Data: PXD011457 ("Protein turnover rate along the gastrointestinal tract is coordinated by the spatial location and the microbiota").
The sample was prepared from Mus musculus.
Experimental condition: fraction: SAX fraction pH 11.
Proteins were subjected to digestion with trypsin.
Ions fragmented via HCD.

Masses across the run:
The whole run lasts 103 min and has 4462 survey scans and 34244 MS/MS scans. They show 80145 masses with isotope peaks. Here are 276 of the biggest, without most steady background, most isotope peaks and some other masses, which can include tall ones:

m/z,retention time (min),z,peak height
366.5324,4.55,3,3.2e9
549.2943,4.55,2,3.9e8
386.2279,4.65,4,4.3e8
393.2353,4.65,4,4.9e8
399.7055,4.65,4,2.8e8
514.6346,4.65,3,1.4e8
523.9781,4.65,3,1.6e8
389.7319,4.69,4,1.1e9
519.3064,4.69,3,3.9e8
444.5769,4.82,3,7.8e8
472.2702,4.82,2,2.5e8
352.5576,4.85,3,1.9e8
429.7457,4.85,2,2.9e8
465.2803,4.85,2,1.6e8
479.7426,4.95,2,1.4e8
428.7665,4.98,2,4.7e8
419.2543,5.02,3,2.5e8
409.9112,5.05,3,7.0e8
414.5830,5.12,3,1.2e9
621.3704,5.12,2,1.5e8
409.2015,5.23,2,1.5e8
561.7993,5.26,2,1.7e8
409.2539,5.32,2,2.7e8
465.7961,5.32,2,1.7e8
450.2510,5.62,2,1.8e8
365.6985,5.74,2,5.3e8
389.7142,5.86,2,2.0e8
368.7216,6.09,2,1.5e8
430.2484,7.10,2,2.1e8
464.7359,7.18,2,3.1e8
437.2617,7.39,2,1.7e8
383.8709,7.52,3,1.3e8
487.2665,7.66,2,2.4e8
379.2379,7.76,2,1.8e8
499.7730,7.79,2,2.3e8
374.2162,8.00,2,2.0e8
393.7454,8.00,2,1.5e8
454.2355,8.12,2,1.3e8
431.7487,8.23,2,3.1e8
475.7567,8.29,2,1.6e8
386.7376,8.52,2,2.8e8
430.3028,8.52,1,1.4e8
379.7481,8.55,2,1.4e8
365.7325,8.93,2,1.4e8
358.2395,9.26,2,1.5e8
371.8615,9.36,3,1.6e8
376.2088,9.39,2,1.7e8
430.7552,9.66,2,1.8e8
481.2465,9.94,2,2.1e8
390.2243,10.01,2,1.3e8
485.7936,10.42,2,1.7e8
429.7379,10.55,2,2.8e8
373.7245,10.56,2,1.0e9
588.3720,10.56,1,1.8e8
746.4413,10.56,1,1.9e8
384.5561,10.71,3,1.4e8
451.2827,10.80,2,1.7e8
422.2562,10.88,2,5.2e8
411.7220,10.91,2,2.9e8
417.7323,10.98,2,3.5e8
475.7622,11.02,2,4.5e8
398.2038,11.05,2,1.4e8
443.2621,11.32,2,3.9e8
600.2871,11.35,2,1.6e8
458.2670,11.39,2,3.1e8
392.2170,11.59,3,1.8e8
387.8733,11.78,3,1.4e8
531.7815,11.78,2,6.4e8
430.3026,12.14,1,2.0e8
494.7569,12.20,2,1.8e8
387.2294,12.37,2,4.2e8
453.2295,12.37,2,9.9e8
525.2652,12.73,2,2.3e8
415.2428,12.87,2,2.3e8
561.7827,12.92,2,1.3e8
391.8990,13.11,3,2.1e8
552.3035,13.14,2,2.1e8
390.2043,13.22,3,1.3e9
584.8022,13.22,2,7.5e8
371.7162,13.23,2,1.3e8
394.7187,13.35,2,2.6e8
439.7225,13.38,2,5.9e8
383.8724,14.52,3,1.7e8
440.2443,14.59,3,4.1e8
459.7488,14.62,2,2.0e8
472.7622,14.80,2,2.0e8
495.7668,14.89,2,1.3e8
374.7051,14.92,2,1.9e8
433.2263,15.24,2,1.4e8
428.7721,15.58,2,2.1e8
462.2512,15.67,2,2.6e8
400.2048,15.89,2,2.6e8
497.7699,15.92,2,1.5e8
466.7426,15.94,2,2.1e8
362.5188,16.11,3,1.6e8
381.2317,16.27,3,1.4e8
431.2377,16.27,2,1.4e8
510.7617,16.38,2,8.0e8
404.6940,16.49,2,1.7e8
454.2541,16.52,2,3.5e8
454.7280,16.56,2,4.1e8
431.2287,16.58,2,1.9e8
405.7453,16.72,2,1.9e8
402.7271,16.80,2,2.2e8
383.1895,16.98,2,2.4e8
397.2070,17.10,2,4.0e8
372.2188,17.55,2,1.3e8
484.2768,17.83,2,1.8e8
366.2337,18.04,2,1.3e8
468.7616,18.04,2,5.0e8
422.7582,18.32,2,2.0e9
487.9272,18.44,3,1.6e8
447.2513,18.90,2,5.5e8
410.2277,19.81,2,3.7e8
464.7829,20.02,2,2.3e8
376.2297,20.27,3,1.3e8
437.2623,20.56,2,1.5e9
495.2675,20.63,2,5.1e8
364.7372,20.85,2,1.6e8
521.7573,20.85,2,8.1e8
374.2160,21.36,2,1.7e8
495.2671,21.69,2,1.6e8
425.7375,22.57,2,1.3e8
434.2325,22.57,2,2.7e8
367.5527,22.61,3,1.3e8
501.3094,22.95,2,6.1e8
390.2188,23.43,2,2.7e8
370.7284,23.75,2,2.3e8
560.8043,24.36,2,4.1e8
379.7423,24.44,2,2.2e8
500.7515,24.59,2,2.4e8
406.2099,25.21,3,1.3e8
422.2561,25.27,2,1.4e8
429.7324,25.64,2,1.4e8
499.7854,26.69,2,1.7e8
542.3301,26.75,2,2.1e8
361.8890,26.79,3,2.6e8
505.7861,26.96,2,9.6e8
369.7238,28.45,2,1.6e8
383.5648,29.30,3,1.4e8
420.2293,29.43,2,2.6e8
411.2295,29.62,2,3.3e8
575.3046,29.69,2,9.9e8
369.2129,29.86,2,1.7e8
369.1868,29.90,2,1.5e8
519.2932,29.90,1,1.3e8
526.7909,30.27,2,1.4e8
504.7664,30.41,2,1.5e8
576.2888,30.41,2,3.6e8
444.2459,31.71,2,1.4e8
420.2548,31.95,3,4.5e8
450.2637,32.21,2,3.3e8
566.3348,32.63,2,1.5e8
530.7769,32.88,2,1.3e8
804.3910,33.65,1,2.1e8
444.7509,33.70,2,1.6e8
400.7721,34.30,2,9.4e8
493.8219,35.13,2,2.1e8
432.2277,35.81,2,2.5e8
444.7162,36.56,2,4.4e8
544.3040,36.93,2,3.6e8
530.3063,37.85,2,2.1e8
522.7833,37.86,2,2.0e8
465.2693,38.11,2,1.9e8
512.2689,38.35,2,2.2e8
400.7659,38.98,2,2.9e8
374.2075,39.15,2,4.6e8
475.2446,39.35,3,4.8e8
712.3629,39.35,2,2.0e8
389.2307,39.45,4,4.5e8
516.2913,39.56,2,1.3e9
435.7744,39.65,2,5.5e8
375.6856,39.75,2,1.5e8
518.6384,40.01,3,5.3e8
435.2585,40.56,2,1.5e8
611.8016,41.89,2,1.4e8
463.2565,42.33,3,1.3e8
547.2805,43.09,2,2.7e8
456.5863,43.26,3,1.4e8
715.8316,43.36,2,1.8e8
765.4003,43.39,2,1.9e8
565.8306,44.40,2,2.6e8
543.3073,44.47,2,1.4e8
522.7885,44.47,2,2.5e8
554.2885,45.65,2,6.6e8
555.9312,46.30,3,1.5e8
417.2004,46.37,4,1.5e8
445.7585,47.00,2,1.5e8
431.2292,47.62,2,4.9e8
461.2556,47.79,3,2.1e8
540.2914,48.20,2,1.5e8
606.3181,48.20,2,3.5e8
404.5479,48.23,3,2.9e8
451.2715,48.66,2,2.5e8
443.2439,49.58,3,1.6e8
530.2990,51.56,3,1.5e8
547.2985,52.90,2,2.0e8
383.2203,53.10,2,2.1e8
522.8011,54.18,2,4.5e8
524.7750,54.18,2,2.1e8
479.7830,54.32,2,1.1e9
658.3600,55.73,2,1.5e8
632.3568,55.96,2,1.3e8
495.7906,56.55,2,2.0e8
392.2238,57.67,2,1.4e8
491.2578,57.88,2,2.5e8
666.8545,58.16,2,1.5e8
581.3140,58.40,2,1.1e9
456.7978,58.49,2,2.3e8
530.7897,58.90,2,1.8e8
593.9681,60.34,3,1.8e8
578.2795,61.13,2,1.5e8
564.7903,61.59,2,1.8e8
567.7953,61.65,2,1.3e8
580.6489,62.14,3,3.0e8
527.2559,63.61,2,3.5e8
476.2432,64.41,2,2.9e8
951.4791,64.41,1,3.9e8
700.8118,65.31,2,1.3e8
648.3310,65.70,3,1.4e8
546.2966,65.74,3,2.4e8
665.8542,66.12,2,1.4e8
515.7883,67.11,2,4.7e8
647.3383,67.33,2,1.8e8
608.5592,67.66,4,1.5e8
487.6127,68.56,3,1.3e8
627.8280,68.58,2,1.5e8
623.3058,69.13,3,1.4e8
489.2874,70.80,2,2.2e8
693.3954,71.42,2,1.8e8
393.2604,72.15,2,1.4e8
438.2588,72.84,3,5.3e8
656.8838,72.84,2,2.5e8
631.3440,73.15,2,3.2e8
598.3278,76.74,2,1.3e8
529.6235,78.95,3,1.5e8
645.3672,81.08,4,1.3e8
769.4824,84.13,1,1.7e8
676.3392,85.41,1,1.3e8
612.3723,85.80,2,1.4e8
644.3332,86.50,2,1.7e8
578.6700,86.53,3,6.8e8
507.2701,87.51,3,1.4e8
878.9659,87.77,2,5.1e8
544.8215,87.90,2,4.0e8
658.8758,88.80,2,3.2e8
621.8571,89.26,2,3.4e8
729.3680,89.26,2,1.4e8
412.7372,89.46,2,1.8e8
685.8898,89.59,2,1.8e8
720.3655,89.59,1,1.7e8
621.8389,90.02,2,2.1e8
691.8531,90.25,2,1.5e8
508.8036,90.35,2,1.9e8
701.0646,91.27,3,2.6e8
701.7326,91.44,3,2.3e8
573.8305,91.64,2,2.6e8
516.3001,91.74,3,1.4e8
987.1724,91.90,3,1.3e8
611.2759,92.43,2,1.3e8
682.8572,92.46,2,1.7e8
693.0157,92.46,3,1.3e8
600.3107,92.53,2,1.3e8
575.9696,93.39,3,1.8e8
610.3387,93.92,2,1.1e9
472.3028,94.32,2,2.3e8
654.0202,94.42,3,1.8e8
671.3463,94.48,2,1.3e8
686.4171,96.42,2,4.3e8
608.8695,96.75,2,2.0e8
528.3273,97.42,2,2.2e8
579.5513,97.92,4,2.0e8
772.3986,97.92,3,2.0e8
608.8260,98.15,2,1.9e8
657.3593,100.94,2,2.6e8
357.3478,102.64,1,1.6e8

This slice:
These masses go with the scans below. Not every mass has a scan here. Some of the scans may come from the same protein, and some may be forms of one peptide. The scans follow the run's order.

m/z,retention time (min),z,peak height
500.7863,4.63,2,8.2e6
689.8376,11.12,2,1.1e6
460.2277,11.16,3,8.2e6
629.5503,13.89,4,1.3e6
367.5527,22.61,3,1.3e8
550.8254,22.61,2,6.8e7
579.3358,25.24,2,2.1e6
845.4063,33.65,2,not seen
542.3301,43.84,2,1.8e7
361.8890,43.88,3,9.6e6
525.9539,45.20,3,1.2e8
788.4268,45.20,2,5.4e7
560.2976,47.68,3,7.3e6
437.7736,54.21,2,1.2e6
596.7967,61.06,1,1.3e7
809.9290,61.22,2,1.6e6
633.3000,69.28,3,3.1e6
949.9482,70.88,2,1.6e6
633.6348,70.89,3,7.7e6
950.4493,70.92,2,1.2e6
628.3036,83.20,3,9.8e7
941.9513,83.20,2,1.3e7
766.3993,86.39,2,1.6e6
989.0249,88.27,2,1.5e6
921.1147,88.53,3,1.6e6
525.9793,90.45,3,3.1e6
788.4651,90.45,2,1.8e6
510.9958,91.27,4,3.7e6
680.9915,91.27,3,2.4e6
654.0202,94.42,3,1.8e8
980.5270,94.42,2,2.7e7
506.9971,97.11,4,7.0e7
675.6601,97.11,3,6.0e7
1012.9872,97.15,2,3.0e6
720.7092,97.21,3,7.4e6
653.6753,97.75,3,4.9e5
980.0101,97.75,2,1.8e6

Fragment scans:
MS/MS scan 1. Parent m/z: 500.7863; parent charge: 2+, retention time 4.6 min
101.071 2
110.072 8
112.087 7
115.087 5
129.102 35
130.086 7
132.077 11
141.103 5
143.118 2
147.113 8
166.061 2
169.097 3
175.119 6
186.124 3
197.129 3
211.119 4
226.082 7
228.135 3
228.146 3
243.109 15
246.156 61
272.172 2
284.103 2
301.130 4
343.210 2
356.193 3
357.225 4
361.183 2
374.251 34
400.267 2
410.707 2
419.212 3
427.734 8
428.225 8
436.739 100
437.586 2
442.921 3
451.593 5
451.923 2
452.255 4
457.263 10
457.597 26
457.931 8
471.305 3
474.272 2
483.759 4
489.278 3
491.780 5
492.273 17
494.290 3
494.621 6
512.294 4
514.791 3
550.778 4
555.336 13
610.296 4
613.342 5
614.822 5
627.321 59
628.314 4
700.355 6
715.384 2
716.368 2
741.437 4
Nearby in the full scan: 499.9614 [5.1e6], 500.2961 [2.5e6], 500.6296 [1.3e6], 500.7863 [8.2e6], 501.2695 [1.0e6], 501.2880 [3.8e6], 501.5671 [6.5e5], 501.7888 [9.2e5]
Candidates, best first:
1) NQIRDARK (prob. 0.99)
From: Guanine nucleotide-binding protein G(I)/G(S)/G(T) subunit beta-1 (Gnb1, P62874) (or a close relative)
Fragment matches: y1 at 147.113; y3 at 374.251; y4 at 489.278; b2 at 243.109; b3 at 356.193; b4 at 512.294; b5 at 627.321; b7²⁺ at 427.734; y1-H2O at 129.102; y1-NH3 at 130.086; y3-NH3 at 357.225; y6-NH3 at 741.437; b2-NH3 at 226.082; b5-NH3 at 610.296; precursor-H2O²⁺ at 491.780; precursor-NH3²⁺ at 492.273; imm(Q) at 101.071; imm(R-NH3) at 112.087

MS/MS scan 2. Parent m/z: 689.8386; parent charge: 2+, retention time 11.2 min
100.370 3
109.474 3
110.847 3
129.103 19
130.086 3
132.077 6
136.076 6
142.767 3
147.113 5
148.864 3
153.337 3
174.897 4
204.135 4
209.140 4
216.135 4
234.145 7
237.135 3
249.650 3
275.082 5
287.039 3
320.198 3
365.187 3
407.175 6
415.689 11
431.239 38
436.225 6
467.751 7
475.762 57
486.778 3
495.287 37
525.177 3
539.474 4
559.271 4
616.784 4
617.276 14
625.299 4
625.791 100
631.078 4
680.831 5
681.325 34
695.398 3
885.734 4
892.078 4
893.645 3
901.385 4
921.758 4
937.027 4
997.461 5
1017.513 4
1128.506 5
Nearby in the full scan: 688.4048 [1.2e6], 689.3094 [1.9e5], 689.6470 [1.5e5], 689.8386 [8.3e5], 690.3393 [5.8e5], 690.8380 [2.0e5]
Candidates, best first:
1) NC[Carbamidomethyl]DQRRIAMSK (prob. 0.99)
From: Vacuole membrane protein 1 (Vmp1, Q99KU0)
Fragment matches: y1 at 147.113; y2 at 234.145; y3 at 365.187; y4 at 436.225; y8²⁺ at 495.287; b2 at 275.082; b6²⁺ at 415.689; b10²⁺ at 616.784; y1-H2O at 129.103; y1-NH3 at 130.086; y2-H2O at 216.135; y8-NH3²⁺ at 486.778; b6-NH3²⁺ at 407.175; b8-NH3 at 997.461; b9-NH3 at 1128.506; precursor-H2O²⁺ at 680.831; precursor-NH3²⁺ at 681.325

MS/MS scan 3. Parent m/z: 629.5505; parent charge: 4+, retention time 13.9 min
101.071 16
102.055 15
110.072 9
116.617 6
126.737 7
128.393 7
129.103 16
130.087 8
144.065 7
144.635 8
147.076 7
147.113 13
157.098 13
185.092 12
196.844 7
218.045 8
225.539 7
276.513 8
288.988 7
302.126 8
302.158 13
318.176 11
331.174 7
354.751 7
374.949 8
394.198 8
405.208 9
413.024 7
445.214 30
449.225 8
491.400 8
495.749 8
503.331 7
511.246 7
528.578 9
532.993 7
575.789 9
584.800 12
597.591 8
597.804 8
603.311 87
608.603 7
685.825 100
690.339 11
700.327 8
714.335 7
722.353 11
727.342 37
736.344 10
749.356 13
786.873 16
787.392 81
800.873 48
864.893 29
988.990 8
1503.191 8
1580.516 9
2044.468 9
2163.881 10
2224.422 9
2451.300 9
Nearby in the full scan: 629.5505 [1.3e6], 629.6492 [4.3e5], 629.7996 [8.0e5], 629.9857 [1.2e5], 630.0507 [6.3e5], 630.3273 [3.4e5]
Candidates, best first:
1) RSSNPPARSQSSDTEQPSPTSGGGK (prob. 0.99)
From: Eukaryotic translation initiation factor 4B (Eif4b, Q8BGD9)
Fragment matches: y1 at 147.113; y4 at 318.176; y5 at 405.208; y7 at 603.311; y7²⁺ at 302.158; y8 at 690.339; y9 at 787.392; y9²⁺ at 394.198; b3 at 331.174; b4 at 445.214; b11²⁺ at 584.800; b13²⁺ at 685.825; b14²⁺ at 736.344; b15²⁺ at 800.873; b16²⁺ at 864.893; y1-H2O at 129.103; y1-NH3 at 130.087; y10-H2O²⁺ at 449.225; b11-H2O²⁺ at 575.789; b14-H2O²⁺ at 727.342; internal PS-CO at 157.098; internal PS at 185.092; imm(Q) at 101.071; imm(E) at 102.055

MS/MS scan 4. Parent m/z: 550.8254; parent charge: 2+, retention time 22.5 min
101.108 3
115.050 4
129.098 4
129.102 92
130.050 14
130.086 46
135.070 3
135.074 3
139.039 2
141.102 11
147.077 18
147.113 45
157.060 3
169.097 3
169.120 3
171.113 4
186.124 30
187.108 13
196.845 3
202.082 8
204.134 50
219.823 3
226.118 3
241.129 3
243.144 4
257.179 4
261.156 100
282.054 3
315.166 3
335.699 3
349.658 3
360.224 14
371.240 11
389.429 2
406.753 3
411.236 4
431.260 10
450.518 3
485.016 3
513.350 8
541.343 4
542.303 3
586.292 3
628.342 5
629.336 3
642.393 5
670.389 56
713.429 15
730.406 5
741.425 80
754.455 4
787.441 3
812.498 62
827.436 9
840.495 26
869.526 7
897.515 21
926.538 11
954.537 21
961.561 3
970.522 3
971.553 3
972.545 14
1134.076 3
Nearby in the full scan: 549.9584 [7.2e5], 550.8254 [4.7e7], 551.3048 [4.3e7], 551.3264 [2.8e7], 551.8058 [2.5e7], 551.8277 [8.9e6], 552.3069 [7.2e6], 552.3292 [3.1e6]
Candidates, best first:
1) ITRGIEAVGGK (prob. 0.99)
From: Cytochrome b-c1 complex subunit 2, mitochondrial (Uqcrc2, Q9DB77)
Fragment matches: y1 at 147.113; y2 at 204.134; y3 at 261.156; y4 at 360.224; y5 at 431.260; y8 at 730.406; b3 at 371.240; b5 at 541.343; b6 at 670.389; b6²⁺ at 335.699; b7 at 741.425; b8 at 840.495; b9 at 897.515; b10 at 954.537; y1-H2O at 129.102; y1-NH3 at 130.086; y2-H2O at 186.124; y2-NH3 at 187.108; y3-H2O at 243.144; b4-NH3 at 411.236; a5 at 513.350; a6 at 642.393; a7 at 713.429; a8 at 812.498; a9 at 869.526; a10 at 926.538; internal GG at 115.050; internal GI at 171.113; imm(K) at 101.108

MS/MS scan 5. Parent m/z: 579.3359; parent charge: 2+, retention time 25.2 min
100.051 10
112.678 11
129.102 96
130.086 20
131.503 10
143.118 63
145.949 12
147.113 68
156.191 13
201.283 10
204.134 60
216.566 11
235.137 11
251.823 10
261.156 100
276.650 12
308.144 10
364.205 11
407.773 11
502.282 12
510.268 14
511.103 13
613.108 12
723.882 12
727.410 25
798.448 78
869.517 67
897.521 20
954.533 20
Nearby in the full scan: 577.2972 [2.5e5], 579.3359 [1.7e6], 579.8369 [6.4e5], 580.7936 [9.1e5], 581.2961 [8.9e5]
Against scan 4, this peptide measures about 57.02 Da heavier. Shared peaks include that scan's y1, y2 and y3. Shifted by that mass, divided by the ion's charge: that scan's b6 to 727.410, b6²⁺ to 364.205, b7 to 798.448, b8 to 897.521, b9 to 954.533.
Candidates, best first:
1) [Carbamidomethyl]-ITRGIEAVGGK (prob. 0.60)
From: Cytochrome b-c1 complex subunit 2, mitochondrial (Uqcrc2, Q9DB77), if the peptide is right
Fragment matches: y1 at 147.113; y2 at 204.134; y3 at 261.156; b6 at 727.410; b6²⁺ at 364.205; b7 at 798.448; b8 at 897.521; b9 at 954.533; y1-H2O at 129.102; y1-NH3 at 130.086; a1 at 143.118; a8 at 869.517

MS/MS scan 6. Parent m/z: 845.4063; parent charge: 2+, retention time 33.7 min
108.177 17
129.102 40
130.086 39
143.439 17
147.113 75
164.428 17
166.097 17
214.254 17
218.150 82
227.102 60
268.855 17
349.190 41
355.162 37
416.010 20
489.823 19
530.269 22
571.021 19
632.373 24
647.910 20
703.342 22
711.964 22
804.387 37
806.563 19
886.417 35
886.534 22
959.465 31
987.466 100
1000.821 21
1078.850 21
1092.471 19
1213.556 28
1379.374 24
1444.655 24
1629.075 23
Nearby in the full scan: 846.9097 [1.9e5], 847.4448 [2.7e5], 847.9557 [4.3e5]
Candidates, best first:
1) TNGTRPQMTPEQMAK (prob. 0.98)
From: Unconventional myosin-VI (Myo6, V9GX76)
Fragment matches: y1 at 147.113; y2 at 218.150; y3 at 349.190; y6 at 703.342; y7 at 804.387; b5 at 530.269; b8 at 886.417; b9 at 987.466; b11 at 1213.556; y1-H2O at 129.102; y1-NH3 at 130.086; a9 at 959.465; internal PE at 227.102; internal PEQ at 355.162

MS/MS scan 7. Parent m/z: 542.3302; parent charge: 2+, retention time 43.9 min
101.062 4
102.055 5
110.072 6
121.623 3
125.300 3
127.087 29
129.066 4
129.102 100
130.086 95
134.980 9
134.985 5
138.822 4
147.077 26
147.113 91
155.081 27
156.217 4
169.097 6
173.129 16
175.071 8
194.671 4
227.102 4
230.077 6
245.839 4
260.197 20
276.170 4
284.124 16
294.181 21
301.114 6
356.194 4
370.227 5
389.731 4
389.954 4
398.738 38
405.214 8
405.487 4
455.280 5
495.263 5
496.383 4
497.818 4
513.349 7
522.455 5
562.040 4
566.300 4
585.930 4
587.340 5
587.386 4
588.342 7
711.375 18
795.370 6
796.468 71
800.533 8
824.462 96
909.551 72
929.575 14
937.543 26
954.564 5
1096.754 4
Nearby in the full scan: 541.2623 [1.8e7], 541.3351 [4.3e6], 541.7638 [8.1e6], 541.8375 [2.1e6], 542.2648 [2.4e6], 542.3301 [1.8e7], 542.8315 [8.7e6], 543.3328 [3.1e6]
Candidates, best first:
1) GPEIRTGLIK (prob. 0.99)
From: Pyruvate kinase PKM (Pkm, P52480)
Fragment matches: y1 at 147.113; y2 at 260.197; y7 at 800.533; y8 at 929.575; b2 at 155.081; b3 at 284.124; b7 at 711.375; b7²⁺ at 356.194; b8 at 824.462; b9 at 937.543; y1-H2O at 129.102; y1-NH3 at 130.086; a2 at 127.087; a8 at 796.468; a9 at 909.551; internal PE at 227.102; imm(E) at 102.055

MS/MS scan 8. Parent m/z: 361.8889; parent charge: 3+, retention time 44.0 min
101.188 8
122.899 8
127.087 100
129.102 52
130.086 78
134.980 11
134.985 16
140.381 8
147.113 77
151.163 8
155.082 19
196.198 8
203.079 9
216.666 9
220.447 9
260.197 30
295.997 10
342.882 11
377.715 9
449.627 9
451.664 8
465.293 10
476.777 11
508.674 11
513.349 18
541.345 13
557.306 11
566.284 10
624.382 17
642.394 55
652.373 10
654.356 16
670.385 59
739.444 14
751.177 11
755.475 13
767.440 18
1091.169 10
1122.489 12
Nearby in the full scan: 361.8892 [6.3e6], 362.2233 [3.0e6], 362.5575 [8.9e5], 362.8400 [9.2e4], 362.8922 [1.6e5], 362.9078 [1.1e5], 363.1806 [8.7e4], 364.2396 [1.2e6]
Same neutral mass as scan 7, at another charge and at about the same time. Recurring here: that scan's b2, y1 and y2.
Candidates, best first:
1) GPEIRTGLIK (prob. 0.90)
From: Pyruvate kinase PKM (Pkm, P52480)
Fragment matches: y1 at 147.113; y2 at 260.197; y8²⁺ at 465.293; y9³⁺ at 342.882; b2 at 155.082; b6 at 654.356; y1-H2O at 129.102; y1-NH3 at 130.086; a2 at 127.087

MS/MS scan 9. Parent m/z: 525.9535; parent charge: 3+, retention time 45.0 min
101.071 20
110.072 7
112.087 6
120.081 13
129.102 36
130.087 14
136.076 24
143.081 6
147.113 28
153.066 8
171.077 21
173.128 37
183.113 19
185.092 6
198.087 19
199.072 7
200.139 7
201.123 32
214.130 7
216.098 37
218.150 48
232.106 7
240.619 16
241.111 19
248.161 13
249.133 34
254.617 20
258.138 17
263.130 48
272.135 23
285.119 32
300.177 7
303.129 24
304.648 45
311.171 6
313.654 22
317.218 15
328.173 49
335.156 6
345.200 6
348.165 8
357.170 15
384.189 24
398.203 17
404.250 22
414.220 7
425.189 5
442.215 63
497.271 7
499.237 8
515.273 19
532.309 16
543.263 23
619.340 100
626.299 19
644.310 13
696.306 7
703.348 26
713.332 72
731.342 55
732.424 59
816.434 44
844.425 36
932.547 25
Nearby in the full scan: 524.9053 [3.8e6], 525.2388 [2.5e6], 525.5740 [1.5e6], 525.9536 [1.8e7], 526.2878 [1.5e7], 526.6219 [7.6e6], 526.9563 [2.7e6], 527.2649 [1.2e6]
Candidates, best first:
1) RGNNTTSLLSQSVAK (prob. 0.99)
From: Cytochrome b-c1 complex subunit 2, mitochondrial (Uqcrc2, Q9DB77)
Fragment matches: y1 at 147.113; y2 at 218.150; y3 at 317.218; y4 at 404.250; y5 at 532.309; y6 at 619.340; y7 at 732.424; y9 at 932.547; b2 at 214.130; b3 at 328.173; b4 at 442.215; b5 at 543.263; b5²⁺ at 272.135; b6 at 644.310; b7 at 731.342; b8 at 844.425; y1-H2O at 129.102; y1-NH3 at 130.087; y2-H2O at 200.139; y2-NH3 at 201.123; b4-NH3 at 425.189; b5-H2O²⁺ at 263.130; b6-H2O at 626.299; b6-H2O²⁺ at 313.654; b7-H2O at 713.332; b7-H2O²⁺ at 357.170; a3 at 300.177; a4 at 414.220; a7 at 703.348; a8 at 816.434; internal NT-H2O at 198.087; internal NT at 216.098; internal SQS-H2O at 285.119; internal SQS at 303.129; imm(Q) at 101.071; imm(R-NH3) at 112.087

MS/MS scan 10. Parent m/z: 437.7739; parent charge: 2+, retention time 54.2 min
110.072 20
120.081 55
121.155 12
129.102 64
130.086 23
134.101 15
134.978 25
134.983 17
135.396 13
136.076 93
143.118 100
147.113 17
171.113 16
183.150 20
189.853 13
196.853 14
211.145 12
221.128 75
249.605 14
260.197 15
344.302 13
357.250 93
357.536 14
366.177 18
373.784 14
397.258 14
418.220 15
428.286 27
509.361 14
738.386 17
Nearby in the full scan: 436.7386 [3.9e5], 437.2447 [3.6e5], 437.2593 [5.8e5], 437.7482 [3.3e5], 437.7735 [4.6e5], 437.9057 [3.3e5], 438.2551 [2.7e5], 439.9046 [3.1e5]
Candidates, best first:
1) AVYIAPLK (prob. 0.85)
From: Activating signal cointegrator 1 complex subunit 3 (Ascc3, E9PZJ8)
Fragment matches: y1 at 147.113; y2 at 260.197; y3 at 357.250; y4 at 428.286; b2 at 171.113; y1-H2O at 129.102; y1-NH3 at 130.086; a2 at 143.118; internal PL-CO at 183.150; internal PL at 211.145; imm(Y) at 136.076

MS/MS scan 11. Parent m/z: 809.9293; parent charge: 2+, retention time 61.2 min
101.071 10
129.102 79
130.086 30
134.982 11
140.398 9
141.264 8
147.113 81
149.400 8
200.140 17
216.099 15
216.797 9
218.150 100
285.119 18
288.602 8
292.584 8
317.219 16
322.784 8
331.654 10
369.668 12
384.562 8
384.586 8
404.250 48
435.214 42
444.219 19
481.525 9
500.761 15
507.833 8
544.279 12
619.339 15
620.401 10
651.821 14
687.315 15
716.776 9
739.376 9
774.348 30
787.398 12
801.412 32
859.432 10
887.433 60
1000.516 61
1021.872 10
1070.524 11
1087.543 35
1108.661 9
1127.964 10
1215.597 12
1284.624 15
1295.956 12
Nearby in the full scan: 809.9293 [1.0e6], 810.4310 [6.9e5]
Relative to scan 9, the neutral mass is about 43.01 Da heavier. Shared peaks include that scan's y1, y2, y3, y4 and y6. Shifted by that mass: that scan's b6 to 687.315, b7 to 774.348, b8 to 887.433.
Candidates, best first:
1) [Carbamyl]-RGNNTTSLLSQSVAK (prob. 0.75)
From: Cytochrome b-c1 complex subunit 2, mitochondrial (Uqcrc2, Q9DB77), if the peptide is right
Fragment matches: y1 at 147.113; y2 at 218.150; y3 at 317.219; y4 at 404.250; y6 at 619.339; b6 at 687.315; b7 at 774.348; b8 at 887.433; b8²⁺ at 444.219; b9 at 1000.516; b9²⁺ at 500.761; b10 at 1087.543; b10²⁺ at 544.279; b11 at 1215.597; b12²⁺ at 651.821; y1-H2O at 129.102; y1-NH3 at 130.086; y2-H2O at 200.140; b8-H2O²⁺ at 435.214; b10-NH3 at 1070.524; b12-H2O at 1284.624; a8 at 859.432; precursor-NH3²⁺ at 801.412; internal NT at 216.099; imm(Q) at 101.071

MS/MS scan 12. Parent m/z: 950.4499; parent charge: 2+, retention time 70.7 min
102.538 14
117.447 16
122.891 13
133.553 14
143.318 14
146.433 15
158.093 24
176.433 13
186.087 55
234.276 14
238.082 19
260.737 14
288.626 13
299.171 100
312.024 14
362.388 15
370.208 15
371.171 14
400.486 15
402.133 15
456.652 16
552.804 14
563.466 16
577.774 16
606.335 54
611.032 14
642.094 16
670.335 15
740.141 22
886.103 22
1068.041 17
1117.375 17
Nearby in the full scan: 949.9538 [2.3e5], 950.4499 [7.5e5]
Candidates, best first:
1) NALANPLYC[Carbamidomethyl]PDYRM[Oxidation]GK as its M+1 isotope (prob. 0.65)
From: Cytochrome b-c1 complex subunit 2, mitochondrial (Uqcrc2, Q9DB77), if the peptide is right
Fragment matches: y5 at 670.335; b2 at 186.087; b3 at 299.171; b4 at 370.208; y5-CH4SO at 606.335; a2 at 158.093

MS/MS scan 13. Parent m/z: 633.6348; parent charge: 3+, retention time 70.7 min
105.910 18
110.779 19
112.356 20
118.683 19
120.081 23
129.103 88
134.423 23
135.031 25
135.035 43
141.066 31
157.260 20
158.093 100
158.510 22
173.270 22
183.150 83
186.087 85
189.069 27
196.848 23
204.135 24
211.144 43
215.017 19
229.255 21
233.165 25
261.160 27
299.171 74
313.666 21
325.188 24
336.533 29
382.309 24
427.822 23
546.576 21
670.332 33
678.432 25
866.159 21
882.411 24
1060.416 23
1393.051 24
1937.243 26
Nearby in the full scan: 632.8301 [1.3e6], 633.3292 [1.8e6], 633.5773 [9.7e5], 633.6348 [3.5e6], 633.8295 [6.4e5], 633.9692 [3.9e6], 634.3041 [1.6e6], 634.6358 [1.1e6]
Candidates, best first:
1) NALANPLYC[Carbamidomethyl]PDYRM[Oxidation]GK (prob. 0.90)
From: Cytochrome b-c1 complex subunit 2, mitochondrial (Uqcrc2, Q9DB77)
Fragment matches: y2 at 204.135; y5 at 670.332; y7 at 882.411; b2 at 186.087; b3 at 299.171; y1-H2O at 129.103; a2 at 158.093; internal NPL at 325.188

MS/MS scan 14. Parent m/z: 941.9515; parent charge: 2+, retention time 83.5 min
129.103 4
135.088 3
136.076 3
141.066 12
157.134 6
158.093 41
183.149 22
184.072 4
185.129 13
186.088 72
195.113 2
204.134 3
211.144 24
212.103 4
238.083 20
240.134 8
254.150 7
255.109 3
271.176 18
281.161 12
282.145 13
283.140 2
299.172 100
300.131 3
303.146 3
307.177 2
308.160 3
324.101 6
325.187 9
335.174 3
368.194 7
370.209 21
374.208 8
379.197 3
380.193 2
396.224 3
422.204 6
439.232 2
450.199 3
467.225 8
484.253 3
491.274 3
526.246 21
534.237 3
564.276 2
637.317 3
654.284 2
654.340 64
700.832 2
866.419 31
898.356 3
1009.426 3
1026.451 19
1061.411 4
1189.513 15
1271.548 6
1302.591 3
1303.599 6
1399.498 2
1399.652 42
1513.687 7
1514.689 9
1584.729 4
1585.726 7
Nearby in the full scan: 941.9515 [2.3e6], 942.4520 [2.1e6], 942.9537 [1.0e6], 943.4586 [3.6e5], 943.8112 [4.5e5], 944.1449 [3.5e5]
Against scan 13, this peptide measures about 15.99 Da lighter. Shared peaks include scan 13's b2, b3 and y2. Moved by the same mass: scan 13's y5 to 654.340, y7 to 866.419.
Candidates, best first:
1) NALANPLYC[Carbamidomethyl]PDYRMGK (prob. 0.99)
From: Cytochrome b-c1 complex subunit 2, mitochondrial (Uqcrc2, Q9DB77)
Fragment matches: y2 at 204.134; y3 at 335.174; y4 at 491.274; y5 at 654.340; y7 at 866.419; y8 at 1026.451; y9 at 1189.513; y10 at 1302.591; y11 at 1399.652; y12 at 1513.687; y13 at 1584.729; b2 at 186.088; b3 at 299.172; b4 at 370.209; b5 at 484.253; y1-H2O at 129.103; y5-NH3 at 637.317; y8-NH3 at 1009.426; b3-H2O at 281.161; b3-NH3 at 282.145; b5-NH3 at 467.225; b6-NH3 at 564.276; a2 at 158.093; a3 at 271.176; internal AL-CO at 157.134; internal PL-CO at 183.149; internal AL at 185.129; internal PL at 211.144; internal NP at 212.103; internal ANP at 283.140; internal YC[Carbamidomethyl] at 324.101; internal NPL at 325.187; internal PLY at 374.208; internal LANP at 396.224; internal PLYC[Carbamidomethyl] at 534.237; imm(Y) at 136.076; y12 13C at 1514.689

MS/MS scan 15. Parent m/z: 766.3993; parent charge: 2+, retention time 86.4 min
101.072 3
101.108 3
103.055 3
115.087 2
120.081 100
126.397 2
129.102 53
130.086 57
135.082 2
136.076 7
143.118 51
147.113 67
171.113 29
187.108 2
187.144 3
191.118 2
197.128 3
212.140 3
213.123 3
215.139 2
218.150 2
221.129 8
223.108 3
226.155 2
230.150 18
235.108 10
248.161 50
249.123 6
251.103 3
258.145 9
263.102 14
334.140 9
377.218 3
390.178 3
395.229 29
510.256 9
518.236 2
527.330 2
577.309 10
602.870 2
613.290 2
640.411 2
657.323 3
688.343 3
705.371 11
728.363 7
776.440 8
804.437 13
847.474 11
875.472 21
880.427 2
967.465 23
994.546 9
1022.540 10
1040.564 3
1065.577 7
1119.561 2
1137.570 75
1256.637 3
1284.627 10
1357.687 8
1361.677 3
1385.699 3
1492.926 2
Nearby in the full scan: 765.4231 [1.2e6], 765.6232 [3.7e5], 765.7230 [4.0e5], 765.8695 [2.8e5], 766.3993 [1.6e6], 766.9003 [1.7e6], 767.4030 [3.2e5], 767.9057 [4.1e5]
Candidates, best first:
1) AVSYRQVAFDFTK (prob. 0.99)
From: Phosphatidylinositol-binding clathrin assembly protein (Picalm, Q7M6Y3)
Fragment matches: y1 at 147.113; y2 at 248.161; y3 at 395.229; y4 at 510.256; y5 at 657.323; y6 at 728.363; y11 at 1361.677; b2 at 171.113; b3 at 258.145; b5 at 577.309; b6 at 705.371; b7 at 804.437; b8 at 875.472; b9 at 1022.540; b10 at 1137.570; b11 at 1284.627; y1-H2O at 129.102; y1-NH3 at 130.086; y3-H2O at 377.218; y10-H2O at 1256.637; b6-NH3 at 688.343; b10-H2O at 1119.561; a2 at 143.118; a3 at 230.150; a7 at 776.440; a8 at 847.474; a9 at 994.546; internal VS at 187.108; internal FT-CO at 221.129; internal SY-CO at 223.108; internal FD-CO at 235.108; internal FT at 249.123; internal SY at 251.103; internal FD at 263.102; internal AFD at 334.140; imm(Q) at 101.072; imm(K) at 101.108; imm(F) at 120.081; imm(Y) at 136.076

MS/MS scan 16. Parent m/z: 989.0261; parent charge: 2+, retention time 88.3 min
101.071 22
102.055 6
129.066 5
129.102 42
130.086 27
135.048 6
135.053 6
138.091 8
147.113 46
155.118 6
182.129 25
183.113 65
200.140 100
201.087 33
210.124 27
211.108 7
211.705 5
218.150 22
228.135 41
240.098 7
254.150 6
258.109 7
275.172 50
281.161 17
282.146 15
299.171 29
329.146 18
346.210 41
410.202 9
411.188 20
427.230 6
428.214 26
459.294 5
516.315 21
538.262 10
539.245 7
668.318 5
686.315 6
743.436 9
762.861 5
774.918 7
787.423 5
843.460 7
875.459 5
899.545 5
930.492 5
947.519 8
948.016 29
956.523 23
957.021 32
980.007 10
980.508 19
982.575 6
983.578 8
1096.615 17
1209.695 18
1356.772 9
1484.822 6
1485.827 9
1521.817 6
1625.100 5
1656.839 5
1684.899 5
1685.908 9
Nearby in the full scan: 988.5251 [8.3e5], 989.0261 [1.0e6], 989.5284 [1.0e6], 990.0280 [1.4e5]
Candidates, best first:
1) QVAEQFLNM[Oxidation]RGGLGLAGAK as its M+1 isotope (prob. 0.99)
From: Cytochrome b-c1 complex subunit 2, mitochondrial (Uqcrc2, Q9DB77)
Fragment matches: y1 at 147.113; y2 at 218.150; y3 at 275.172; y4 at 346.210; y5 at 459.294; y6 at 516.315; y9 at 743.436; y10 at 899.545; y15²⁺ at 774.918; b2 at 228.135; b3 at 299.171; b4 at 428.214; y1-H2O at 129.102; y1-NH3 at 130.086; y11-CH4SO at 982.575; y14-CH4SO at 1356.772; b2-H2O at 210.124; b2-NH3 at 211.108; b3-H2O at 281.161; b3-NH3 at 282.146; b4-H2O at 410.202; b4-NH3 at 411.188; b5-H2O at 538.262; b5-NH3 at 539.245; b6-NH3 at 686.315; a1 at 101.071; a2 at 200.140; precursor-CH4SO²⁺ at 956.523; precursor-NH3²⁺ at 980.007; internal AG at 129.066; internal AE at 201.087; internal EQ-H2O at 240.098; internal EQ at 258.109; internal AEQ at 329.146; imm(E) at 102.055; precursor-CH4SO²⁺ 13C at 957.021; precursor-NH3²⁺ 13C at 980.508; y11-CH4SO 13C at 983.578

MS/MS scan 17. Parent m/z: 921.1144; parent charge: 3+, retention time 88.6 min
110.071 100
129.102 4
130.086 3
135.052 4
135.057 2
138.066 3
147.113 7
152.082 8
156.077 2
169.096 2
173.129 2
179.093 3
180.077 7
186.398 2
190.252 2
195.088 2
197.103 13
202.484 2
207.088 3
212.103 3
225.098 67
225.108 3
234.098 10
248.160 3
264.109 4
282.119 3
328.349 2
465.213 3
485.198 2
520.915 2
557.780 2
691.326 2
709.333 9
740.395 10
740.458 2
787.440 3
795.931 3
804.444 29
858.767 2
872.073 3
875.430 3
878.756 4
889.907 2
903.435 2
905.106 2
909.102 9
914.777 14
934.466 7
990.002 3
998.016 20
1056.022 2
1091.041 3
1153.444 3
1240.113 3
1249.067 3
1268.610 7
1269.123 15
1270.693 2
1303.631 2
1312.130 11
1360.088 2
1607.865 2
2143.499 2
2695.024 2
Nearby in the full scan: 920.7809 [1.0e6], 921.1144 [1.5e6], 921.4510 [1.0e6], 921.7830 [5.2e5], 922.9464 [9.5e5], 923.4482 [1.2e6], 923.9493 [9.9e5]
Candidates, best first:
1) HSGPNSADSANDGFVRLRGLPFGC[Carbamidomethyl]TK as its M+1 isotope (prob. 0.90)
From: Heterogeneous nuclear ribonucleoprotein F (Hnrnpf, Q9Z2X1)
Fragment matches: y1 at 147.113; y2 at 248.160; y4 at 465.213; y6 at 709.333; y14 at 1607.865; y14²⁺ at 804.444; y18²⁺ at 998.016; y20²⁺ at 1091.041; y23²⁺ at 1240.113; y24²⁺ at 1268.610; y25²⁺ at 1312.130; b2 at 225.098; b3 at 282.119; b12 at 1153.444; y1-H2O at 129.102; y1-NH3 at 130.086; y6-H2O at 691.326; y14-NH3²⁺ at 795.931; y25-NH3²⁺ at 1303.631; b2-H2O at 207.088; b3-H2O at 264.109; a2 at 197.103; precursor-H2O³⁺ at 914.777; internal PN at 212.103; internal PNSAD at 485.198; imm(H) at 110.071

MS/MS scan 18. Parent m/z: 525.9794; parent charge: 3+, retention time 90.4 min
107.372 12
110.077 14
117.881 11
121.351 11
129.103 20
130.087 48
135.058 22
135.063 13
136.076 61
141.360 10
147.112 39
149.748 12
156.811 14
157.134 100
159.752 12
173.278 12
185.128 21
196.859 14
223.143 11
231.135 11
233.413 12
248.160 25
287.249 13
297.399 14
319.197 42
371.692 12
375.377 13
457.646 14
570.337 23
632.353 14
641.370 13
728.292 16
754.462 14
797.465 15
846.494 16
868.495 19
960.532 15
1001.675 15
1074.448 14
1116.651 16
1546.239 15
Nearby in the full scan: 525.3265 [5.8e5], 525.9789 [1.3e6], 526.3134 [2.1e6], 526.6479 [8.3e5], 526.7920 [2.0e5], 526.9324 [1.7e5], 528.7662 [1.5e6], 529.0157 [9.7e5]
Candidates, best first:
1) LAQTRAILNYIATK (prob. 0.99)
From: Glutathione S-transferase A1 (Gsta1, P13745)
Fragment matches: y1 at 147.112; y2 at 248.160; y3 at 319.197; b2 at 185.128; b5 at 570.337; b6 at 641.370; b7 at 754.462; y1-H2O at 129.103; y1-NH3 at 130.087; y2-NH3 at 231.135; a2 at 157.134; imm(Y) at 136.076

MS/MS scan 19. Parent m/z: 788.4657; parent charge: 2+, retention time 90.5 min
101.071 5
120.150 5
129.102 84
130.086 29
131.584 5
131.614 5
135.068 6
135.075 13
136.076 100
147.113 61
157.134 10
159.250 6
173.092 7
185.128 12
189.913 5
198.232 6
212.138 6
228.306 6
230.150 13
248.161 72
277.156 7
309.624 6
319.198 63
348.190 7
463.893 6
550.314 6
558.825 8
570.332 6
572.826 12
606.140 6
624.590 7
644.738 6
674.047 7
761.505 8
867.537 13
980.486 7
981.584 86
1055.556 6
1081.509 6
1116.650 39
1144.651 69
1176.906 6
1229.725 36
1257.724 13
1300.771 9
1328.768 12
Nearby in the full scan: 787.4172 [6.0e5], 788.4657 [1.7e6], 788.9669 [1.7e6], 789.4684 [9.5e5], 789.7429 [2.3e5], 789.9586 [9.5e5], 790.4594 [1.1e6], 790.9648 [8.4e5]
The same neutral mass as scan 18, at another charge and at about the same time. Recurring here: that scan's b2, b5, y1, y2 and y3.
Candidates, best first:
1) LAQTRAILNYIATK (prob. 0.99)
From: Glutathione S-transferase A1 (Gsta1, P13745)
Fragment matches: y1 at 147.113; y2 at 248.161; y3 at 319.198; b2 at 185.128; b5 at 570.332; b8 at 867.537; b9 at 981.584; b10 at 1144.651; b10²⁺ at 572.826; b11 at 1257.724; b12 at 1328.768; y1-H2O at 129.102; y1-NH3 at 130.086; y2-H2O at 230.150; a2 at 157.134; a10 at 1116.650; a12 at 1300.771; internal AT at 173.092; internal YI at 277.156; internal YIA at 348.190; imm(Q) at 101.071; imm(Y) at 136.076

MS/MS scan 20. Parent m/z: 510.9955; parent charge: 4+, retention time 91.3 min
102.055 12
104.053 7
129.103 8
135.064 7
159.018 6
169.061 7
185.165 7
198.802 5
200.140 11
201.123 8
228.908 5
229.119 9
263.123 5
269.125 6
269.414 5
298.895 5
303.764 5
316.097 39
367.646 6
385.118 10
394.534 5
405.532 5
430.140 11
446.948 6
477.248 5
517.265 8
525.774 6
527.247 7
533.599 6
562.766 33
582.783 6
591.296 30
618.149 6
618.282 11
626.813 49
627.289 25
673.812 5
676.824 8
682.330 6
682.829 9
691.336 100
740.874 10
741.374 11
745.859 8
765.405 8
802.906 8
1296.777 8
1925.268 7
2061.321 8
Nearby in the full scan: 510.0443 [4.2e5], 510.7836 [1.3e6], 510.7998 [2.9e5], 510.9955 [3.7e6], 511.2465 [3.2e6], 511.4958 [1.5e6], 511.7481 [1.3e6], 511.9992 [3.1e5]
Candidates, best first:
1) EGM[Oxidation]NIVEAMERFGSRNGK (prob. 0.90)
From: Peptidyl-prolyl cis-trans isomerase A (Ppia, P17742)
Fragment matches: y7 at 765.405; y9²⁺ at 525.774; y10²⁺ at 591.296; y10³⁺ at 394.534; y11²⁺ at 626.813; y12²⁺ at 691.336; y13²⁺ at 740.874; y1-H2O at 129.103; y9-NH3²⁺ at 517.265; y10-NH3²⁺ at 582.783; y12-H2O²⁺ at 682.330; y12-NH3²⁺ at 682.829; b2-H2O at 169.061; b3-H2O at 316.097; b4-H2O at 430.140; a1 at 102.055; internal VE-CO at 201.123; internal VE at 229.119; imm(M) at 104.053; y13²⁺ 13C at 741.374

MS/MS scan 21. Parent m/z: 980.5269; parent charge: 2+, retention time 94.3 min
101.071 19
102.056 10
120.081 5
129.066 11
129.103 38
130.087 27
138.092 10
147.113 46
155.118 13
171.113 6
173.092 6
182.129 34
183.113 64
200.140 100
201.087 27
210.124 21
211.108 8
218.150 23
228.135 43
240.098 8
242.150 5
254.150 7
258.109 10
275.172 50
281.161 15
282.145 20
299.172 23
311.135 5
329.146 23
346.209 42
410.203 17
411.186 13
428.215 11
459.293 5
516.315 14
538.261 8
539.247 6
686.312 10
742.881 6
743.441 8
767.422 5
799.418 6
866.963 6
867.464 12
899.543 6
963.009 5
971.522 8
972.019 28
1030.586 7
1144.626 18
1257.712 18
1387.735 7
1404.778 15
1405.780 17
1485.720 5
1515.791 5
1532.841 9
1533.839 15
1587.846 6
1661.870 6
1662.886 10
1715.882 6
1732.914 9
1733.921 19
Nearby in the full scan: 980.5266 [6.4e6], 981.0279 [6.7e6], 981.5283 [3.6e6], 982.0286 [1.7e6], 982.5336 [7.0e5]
Candidates, best first:
1) QVAEQFLNMRGGLGLAGAK (prob. 0.99)
From: Cytochrome b-c1 complex subunit 2, mitochondrial (Uqcrc2, Q9DB77)
Fragment matches: y1 at 147.113; y2 at 218.150; y3 at 275.172; y4 at 346.209; y5 at 459.293; y6 at 516.315; y9 at 743.441; y10 at 899.543; y11 at 1030.586; y12 at 1144.626; y13 at 1257.712; y14 at 1404.778; y15 at 1532.841; y16 at 1661.870; y17 at 1732.914; y17²⁺ at 866.963; b2 at 228.135; b3 at 299.172; b4 at 428.215; y1-H2O at 129.103; y1-NH3 at 130.087; y17-NH3 at 1715.882; b2-H2O at 210.124; b2-NH3 at 211.108; b3-H2O at 281.161; b3-NH3 at 282.145; b4-H2O at 410.203; b4-NH3 at 411.186; b5-H2O at 538.261; b5-NH3 at 539.247; b6-NH3 at 686.312; b15-NH3²⁺ at 799.418; a1 at 101.071; a2 at 200.140; precursor-H2O²⁺ at 971.522; precursor-NH3²⁺ at 972.019; internal AG at 129.066; internal VA at 171.113; internal AE-CO at 173.092; internal AE at 201.087; internal EQ-H2O at 240.098; internal GLA at 242.150; internal EQ at 258.109; internal AEQ-H2O at 311.135; internal AEQ at 329.146; imm(E) at 102.056; imm(F) at 120.081; y14 13C at 1405.780; y15 13C at 1533.839; y16 13C at 1662.886

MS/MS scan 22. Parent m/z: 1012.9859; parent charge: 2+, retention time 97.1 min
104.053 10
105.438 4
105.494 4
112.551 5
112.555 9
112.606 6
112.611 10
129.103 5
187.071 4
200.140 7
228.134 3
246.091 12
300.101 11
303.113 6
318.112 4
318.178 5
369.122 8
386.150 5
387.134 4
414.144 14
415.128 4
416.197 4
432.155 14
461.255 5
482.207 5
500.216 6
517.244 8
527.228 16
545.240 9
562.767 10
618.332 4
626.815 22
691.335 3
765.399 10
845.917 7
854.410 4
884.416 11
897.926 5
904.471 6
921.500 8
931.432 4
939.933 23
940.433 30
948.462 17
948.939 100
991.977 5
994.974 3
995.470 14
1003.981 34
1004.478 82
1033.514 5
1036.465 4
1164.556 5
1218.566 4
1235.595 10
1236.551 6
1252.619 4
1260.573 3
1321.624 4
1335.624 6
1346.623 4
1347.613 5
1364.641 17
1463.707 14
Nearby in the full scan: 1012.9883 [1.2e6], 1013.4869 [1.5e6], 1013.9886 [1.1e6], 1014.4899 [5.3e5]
Compared with scan 20, this peptide measures about 16.00 Da lighter. Recurring here: scan 20's y7, y11²⁺ and y12²⁺.
Candidates, best first:
1) EGMNIVEAMERFGSRNGK (prob. 0.99)
From: Peptidyl-prolyl cis-trans isomerase A (Ppia, P17742)
Fragment matches: y3 at 318.178; y6 at 618.332; y7 at 765.399; y8 at 921.500; y11 at 1252.619; y11²⁺ at 626.815; y12²⁺ at 691.335; y17²⁺ at 948.462; b2 at 187.071; b3 at 318.112; b4 at 432.155; b5 at 545.240; b11 at 1260.573; b15²⁺ at 854.410; b17²⁺ at 939.933; y1-H2O at 129.103; y8-NH3 at 904.471; y9-NH3 at 1033.514; y10-NH3 at 1164.556; y11-NH3 at 1235.595; y12-NH3 at 1364.641; y13-NH3 at 1463.707; y15-NH3²⁺ at 845.917; b3-H2O at 300.101; b4-H2O at 414.144; b4-NH3 at 415.128; b5-H2O at 527.228; a5 at 517.244; precursor-H2O²⁺ at 1003.981; precursor-NH3²⁺ at 1004.478; internal NI-CO at 200.140; internal NI at 228.134; internal MN at 246.091; internal GMN at 303.113; internal GMNI at 416.197; imm(M) at 104.053; b17²⁺ 13C at 940.433

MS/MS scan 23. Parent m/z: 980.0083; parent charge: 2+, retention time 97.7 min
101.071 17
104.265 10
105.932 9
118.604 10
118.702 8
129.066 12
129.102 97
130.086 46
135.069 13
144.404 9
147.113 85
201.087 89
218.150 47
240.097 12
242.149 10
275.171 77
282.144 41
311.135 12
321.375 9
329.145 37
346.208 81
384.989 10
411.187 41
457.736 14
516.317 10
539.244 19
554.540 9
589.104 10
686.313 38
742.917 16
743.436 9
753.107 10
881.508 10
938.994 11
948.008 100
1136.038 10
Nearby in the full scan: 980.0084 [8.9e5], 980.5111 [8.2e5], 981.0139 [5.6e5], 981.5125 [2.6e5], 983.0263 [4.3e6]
Against scan 21, this peptide measures about 1.04 Da lighter. Shared peaks include scan 21's y1, y2, y3, y4, y6 and y9.
Candidates, best first:
1) [Gln->pyro-Glu]-QVAEQFLNM[Oxidation]RGGLGLAGAK (prob. 0.99)
From: Cytochrome b-c1 complex subunit 2, mitochondrial (Uqcrc2, Q9DB77)
Fragment matches: y1 at 147.113; y2 at 218.150; y3 at 275.171; y4 at 346.208; y6 at 516.317; y9 at 743.436; b3 at 282.144; b4 at 411.187; b5 at 539.244; b6 at 686.313; y1-H2O at 129.102; y1-NH3 at 130.086; precursor-CH4SO²⁺ at 948.008; internal AG at 129.066; internal AE at 201.087; internal GLA at 242.149; internal AEQ-H2O at 311.135; internal AEQ at 329.145; imm(Q) at 101.071

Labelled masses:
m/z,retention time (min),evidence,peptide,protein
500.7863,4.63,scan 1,NQIRDARK,Gnb1 (or a close relative)
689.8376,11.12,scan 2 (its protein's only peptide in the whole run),NC[Carbamidomethyl]DQRRIAMSK,Vmp1 (rests on one peptide)
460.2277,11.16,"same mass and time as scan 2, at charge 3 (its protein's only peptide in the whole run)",NC[Carbamidomethyl]DQRRIAMSK,Vmp1 (rests on one peptide)
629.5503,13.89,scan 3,RSSNPPARSQSSDTEQPSPTSGGGK,Eif4b
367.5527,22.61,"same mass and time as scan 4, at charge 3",ITRGIEAVGGK,Uqcrc2
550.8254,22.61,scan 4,ITRGIEAVGGK,Uqcrc2
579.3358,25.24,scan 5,[Carbamidomethyl]-ITRGIEAVGGK (uncertain),"Uqcrc2, if the peptide is right"
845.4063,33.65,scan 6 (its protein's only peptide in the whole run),TNGTRPQMTPEQMAK,Myo6 (rests on one peptide)
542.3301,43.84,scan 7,GPEIRTGLIK,Pkm
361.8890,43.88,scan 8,GPEIRTGLIK,Pkm
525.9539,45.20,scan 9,RGNNTTSLLSQSVAK,Uqcrc2
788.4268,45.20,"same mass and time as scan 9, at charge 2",RGNNTTSLLSQSVAK,Uqcrc2
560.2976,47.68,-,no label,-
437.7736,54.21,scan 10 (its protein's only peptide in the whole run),AVYIAPLK,Ascc3 (rests on one peptide)
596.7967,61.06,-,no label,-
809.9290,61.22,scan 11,[Carbamyl]-RGNNTTSLLSQSVAK (uncertain),"Uqcrc2, if the peptide is right"
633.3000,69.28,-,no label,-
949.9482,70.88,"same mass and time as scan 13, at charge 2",NALANPLYC[Carbamidomethyl]PDYRM[Oxidation]GK,Uqcrc2
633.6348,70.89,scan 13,NALANPLYC[Carbamidomethyl]PDYRM[Oxidation]GK,Uqcrc2
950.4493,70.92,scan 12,NALANPLYC[Carbamidomethyl]PDYRM[Oxidation]GK as its M+1 isotope (uncertain),"Uqcrc2, if the peptide is right"
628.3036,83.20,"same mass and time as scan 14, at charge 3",NALANPLYC[Carbamidomethyl]PDYRMGK,Uqcrc2
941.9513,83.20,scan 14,NALANPLYC[Carbamidomethyl]PDYRMGK,Uqcrc2
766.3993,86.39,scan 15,AVSYRQVAFDFTK,Picalm
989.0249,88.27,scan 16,QVAEQFLNM[Oxidation]RGGLGLAGAK as its M+1 isotope,Uqcrc2
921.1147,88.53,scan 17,HSGPNSADSANDGFVRLRGLPFGC[Carbamidomethyl]TK as its M+1 isotope,Hnrnpf
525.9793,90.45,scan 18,LAQTRAILNYIATK,Gsta1
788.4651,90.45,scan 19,LAQTRAILNYIATK,Gsta1
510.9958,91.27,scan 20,EGM[Oxidation]NIVEAMERFGSRNGK,Ppia
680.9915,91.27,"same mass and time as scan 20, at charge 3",EGM[Oxidation]NIVEAMERFGSRNGK,Ppia
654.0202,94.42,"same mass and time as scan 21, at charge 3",QVAEQFLNMRGGLGLAGAK,Uqcrc2
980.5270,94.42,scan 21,QVAEQFLNMRGGLGLAGAK,Uqcrc2
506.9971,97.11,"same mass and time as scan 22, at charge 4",EGMNIVEAMERFGSRNGK,Ppia
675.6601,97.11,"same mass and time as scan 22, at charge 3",EGMNIVEAMERFGSRNGK,Ppia
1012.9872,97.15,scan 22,EGMNIVEAMERFGSRNGK,Ppia
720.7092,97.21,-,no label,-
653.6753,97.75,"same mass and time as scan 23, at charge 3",[Gln->pyro-Glu]-QVAEQFLNM[Oxidation]RGGLGLAGAK,Uqcrc2
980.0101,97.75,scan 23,[Gln->pyro-Glu]-QVAEQFLNM[Oxidation]RGGLGLAGAK,Uqcrc2

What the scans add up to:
- Scans 4, 9, 13, 14, 16, 21 and 23: 4 peptides of Cytochrome b-c1 complex subunit 2, mitochondrial (Uqcrc2, Q9DB77). These scans cover residues 99-109, 184-199, 232-250 and 301-315 of its 453 residues. Scans 5, 11 and 12 may belong here too.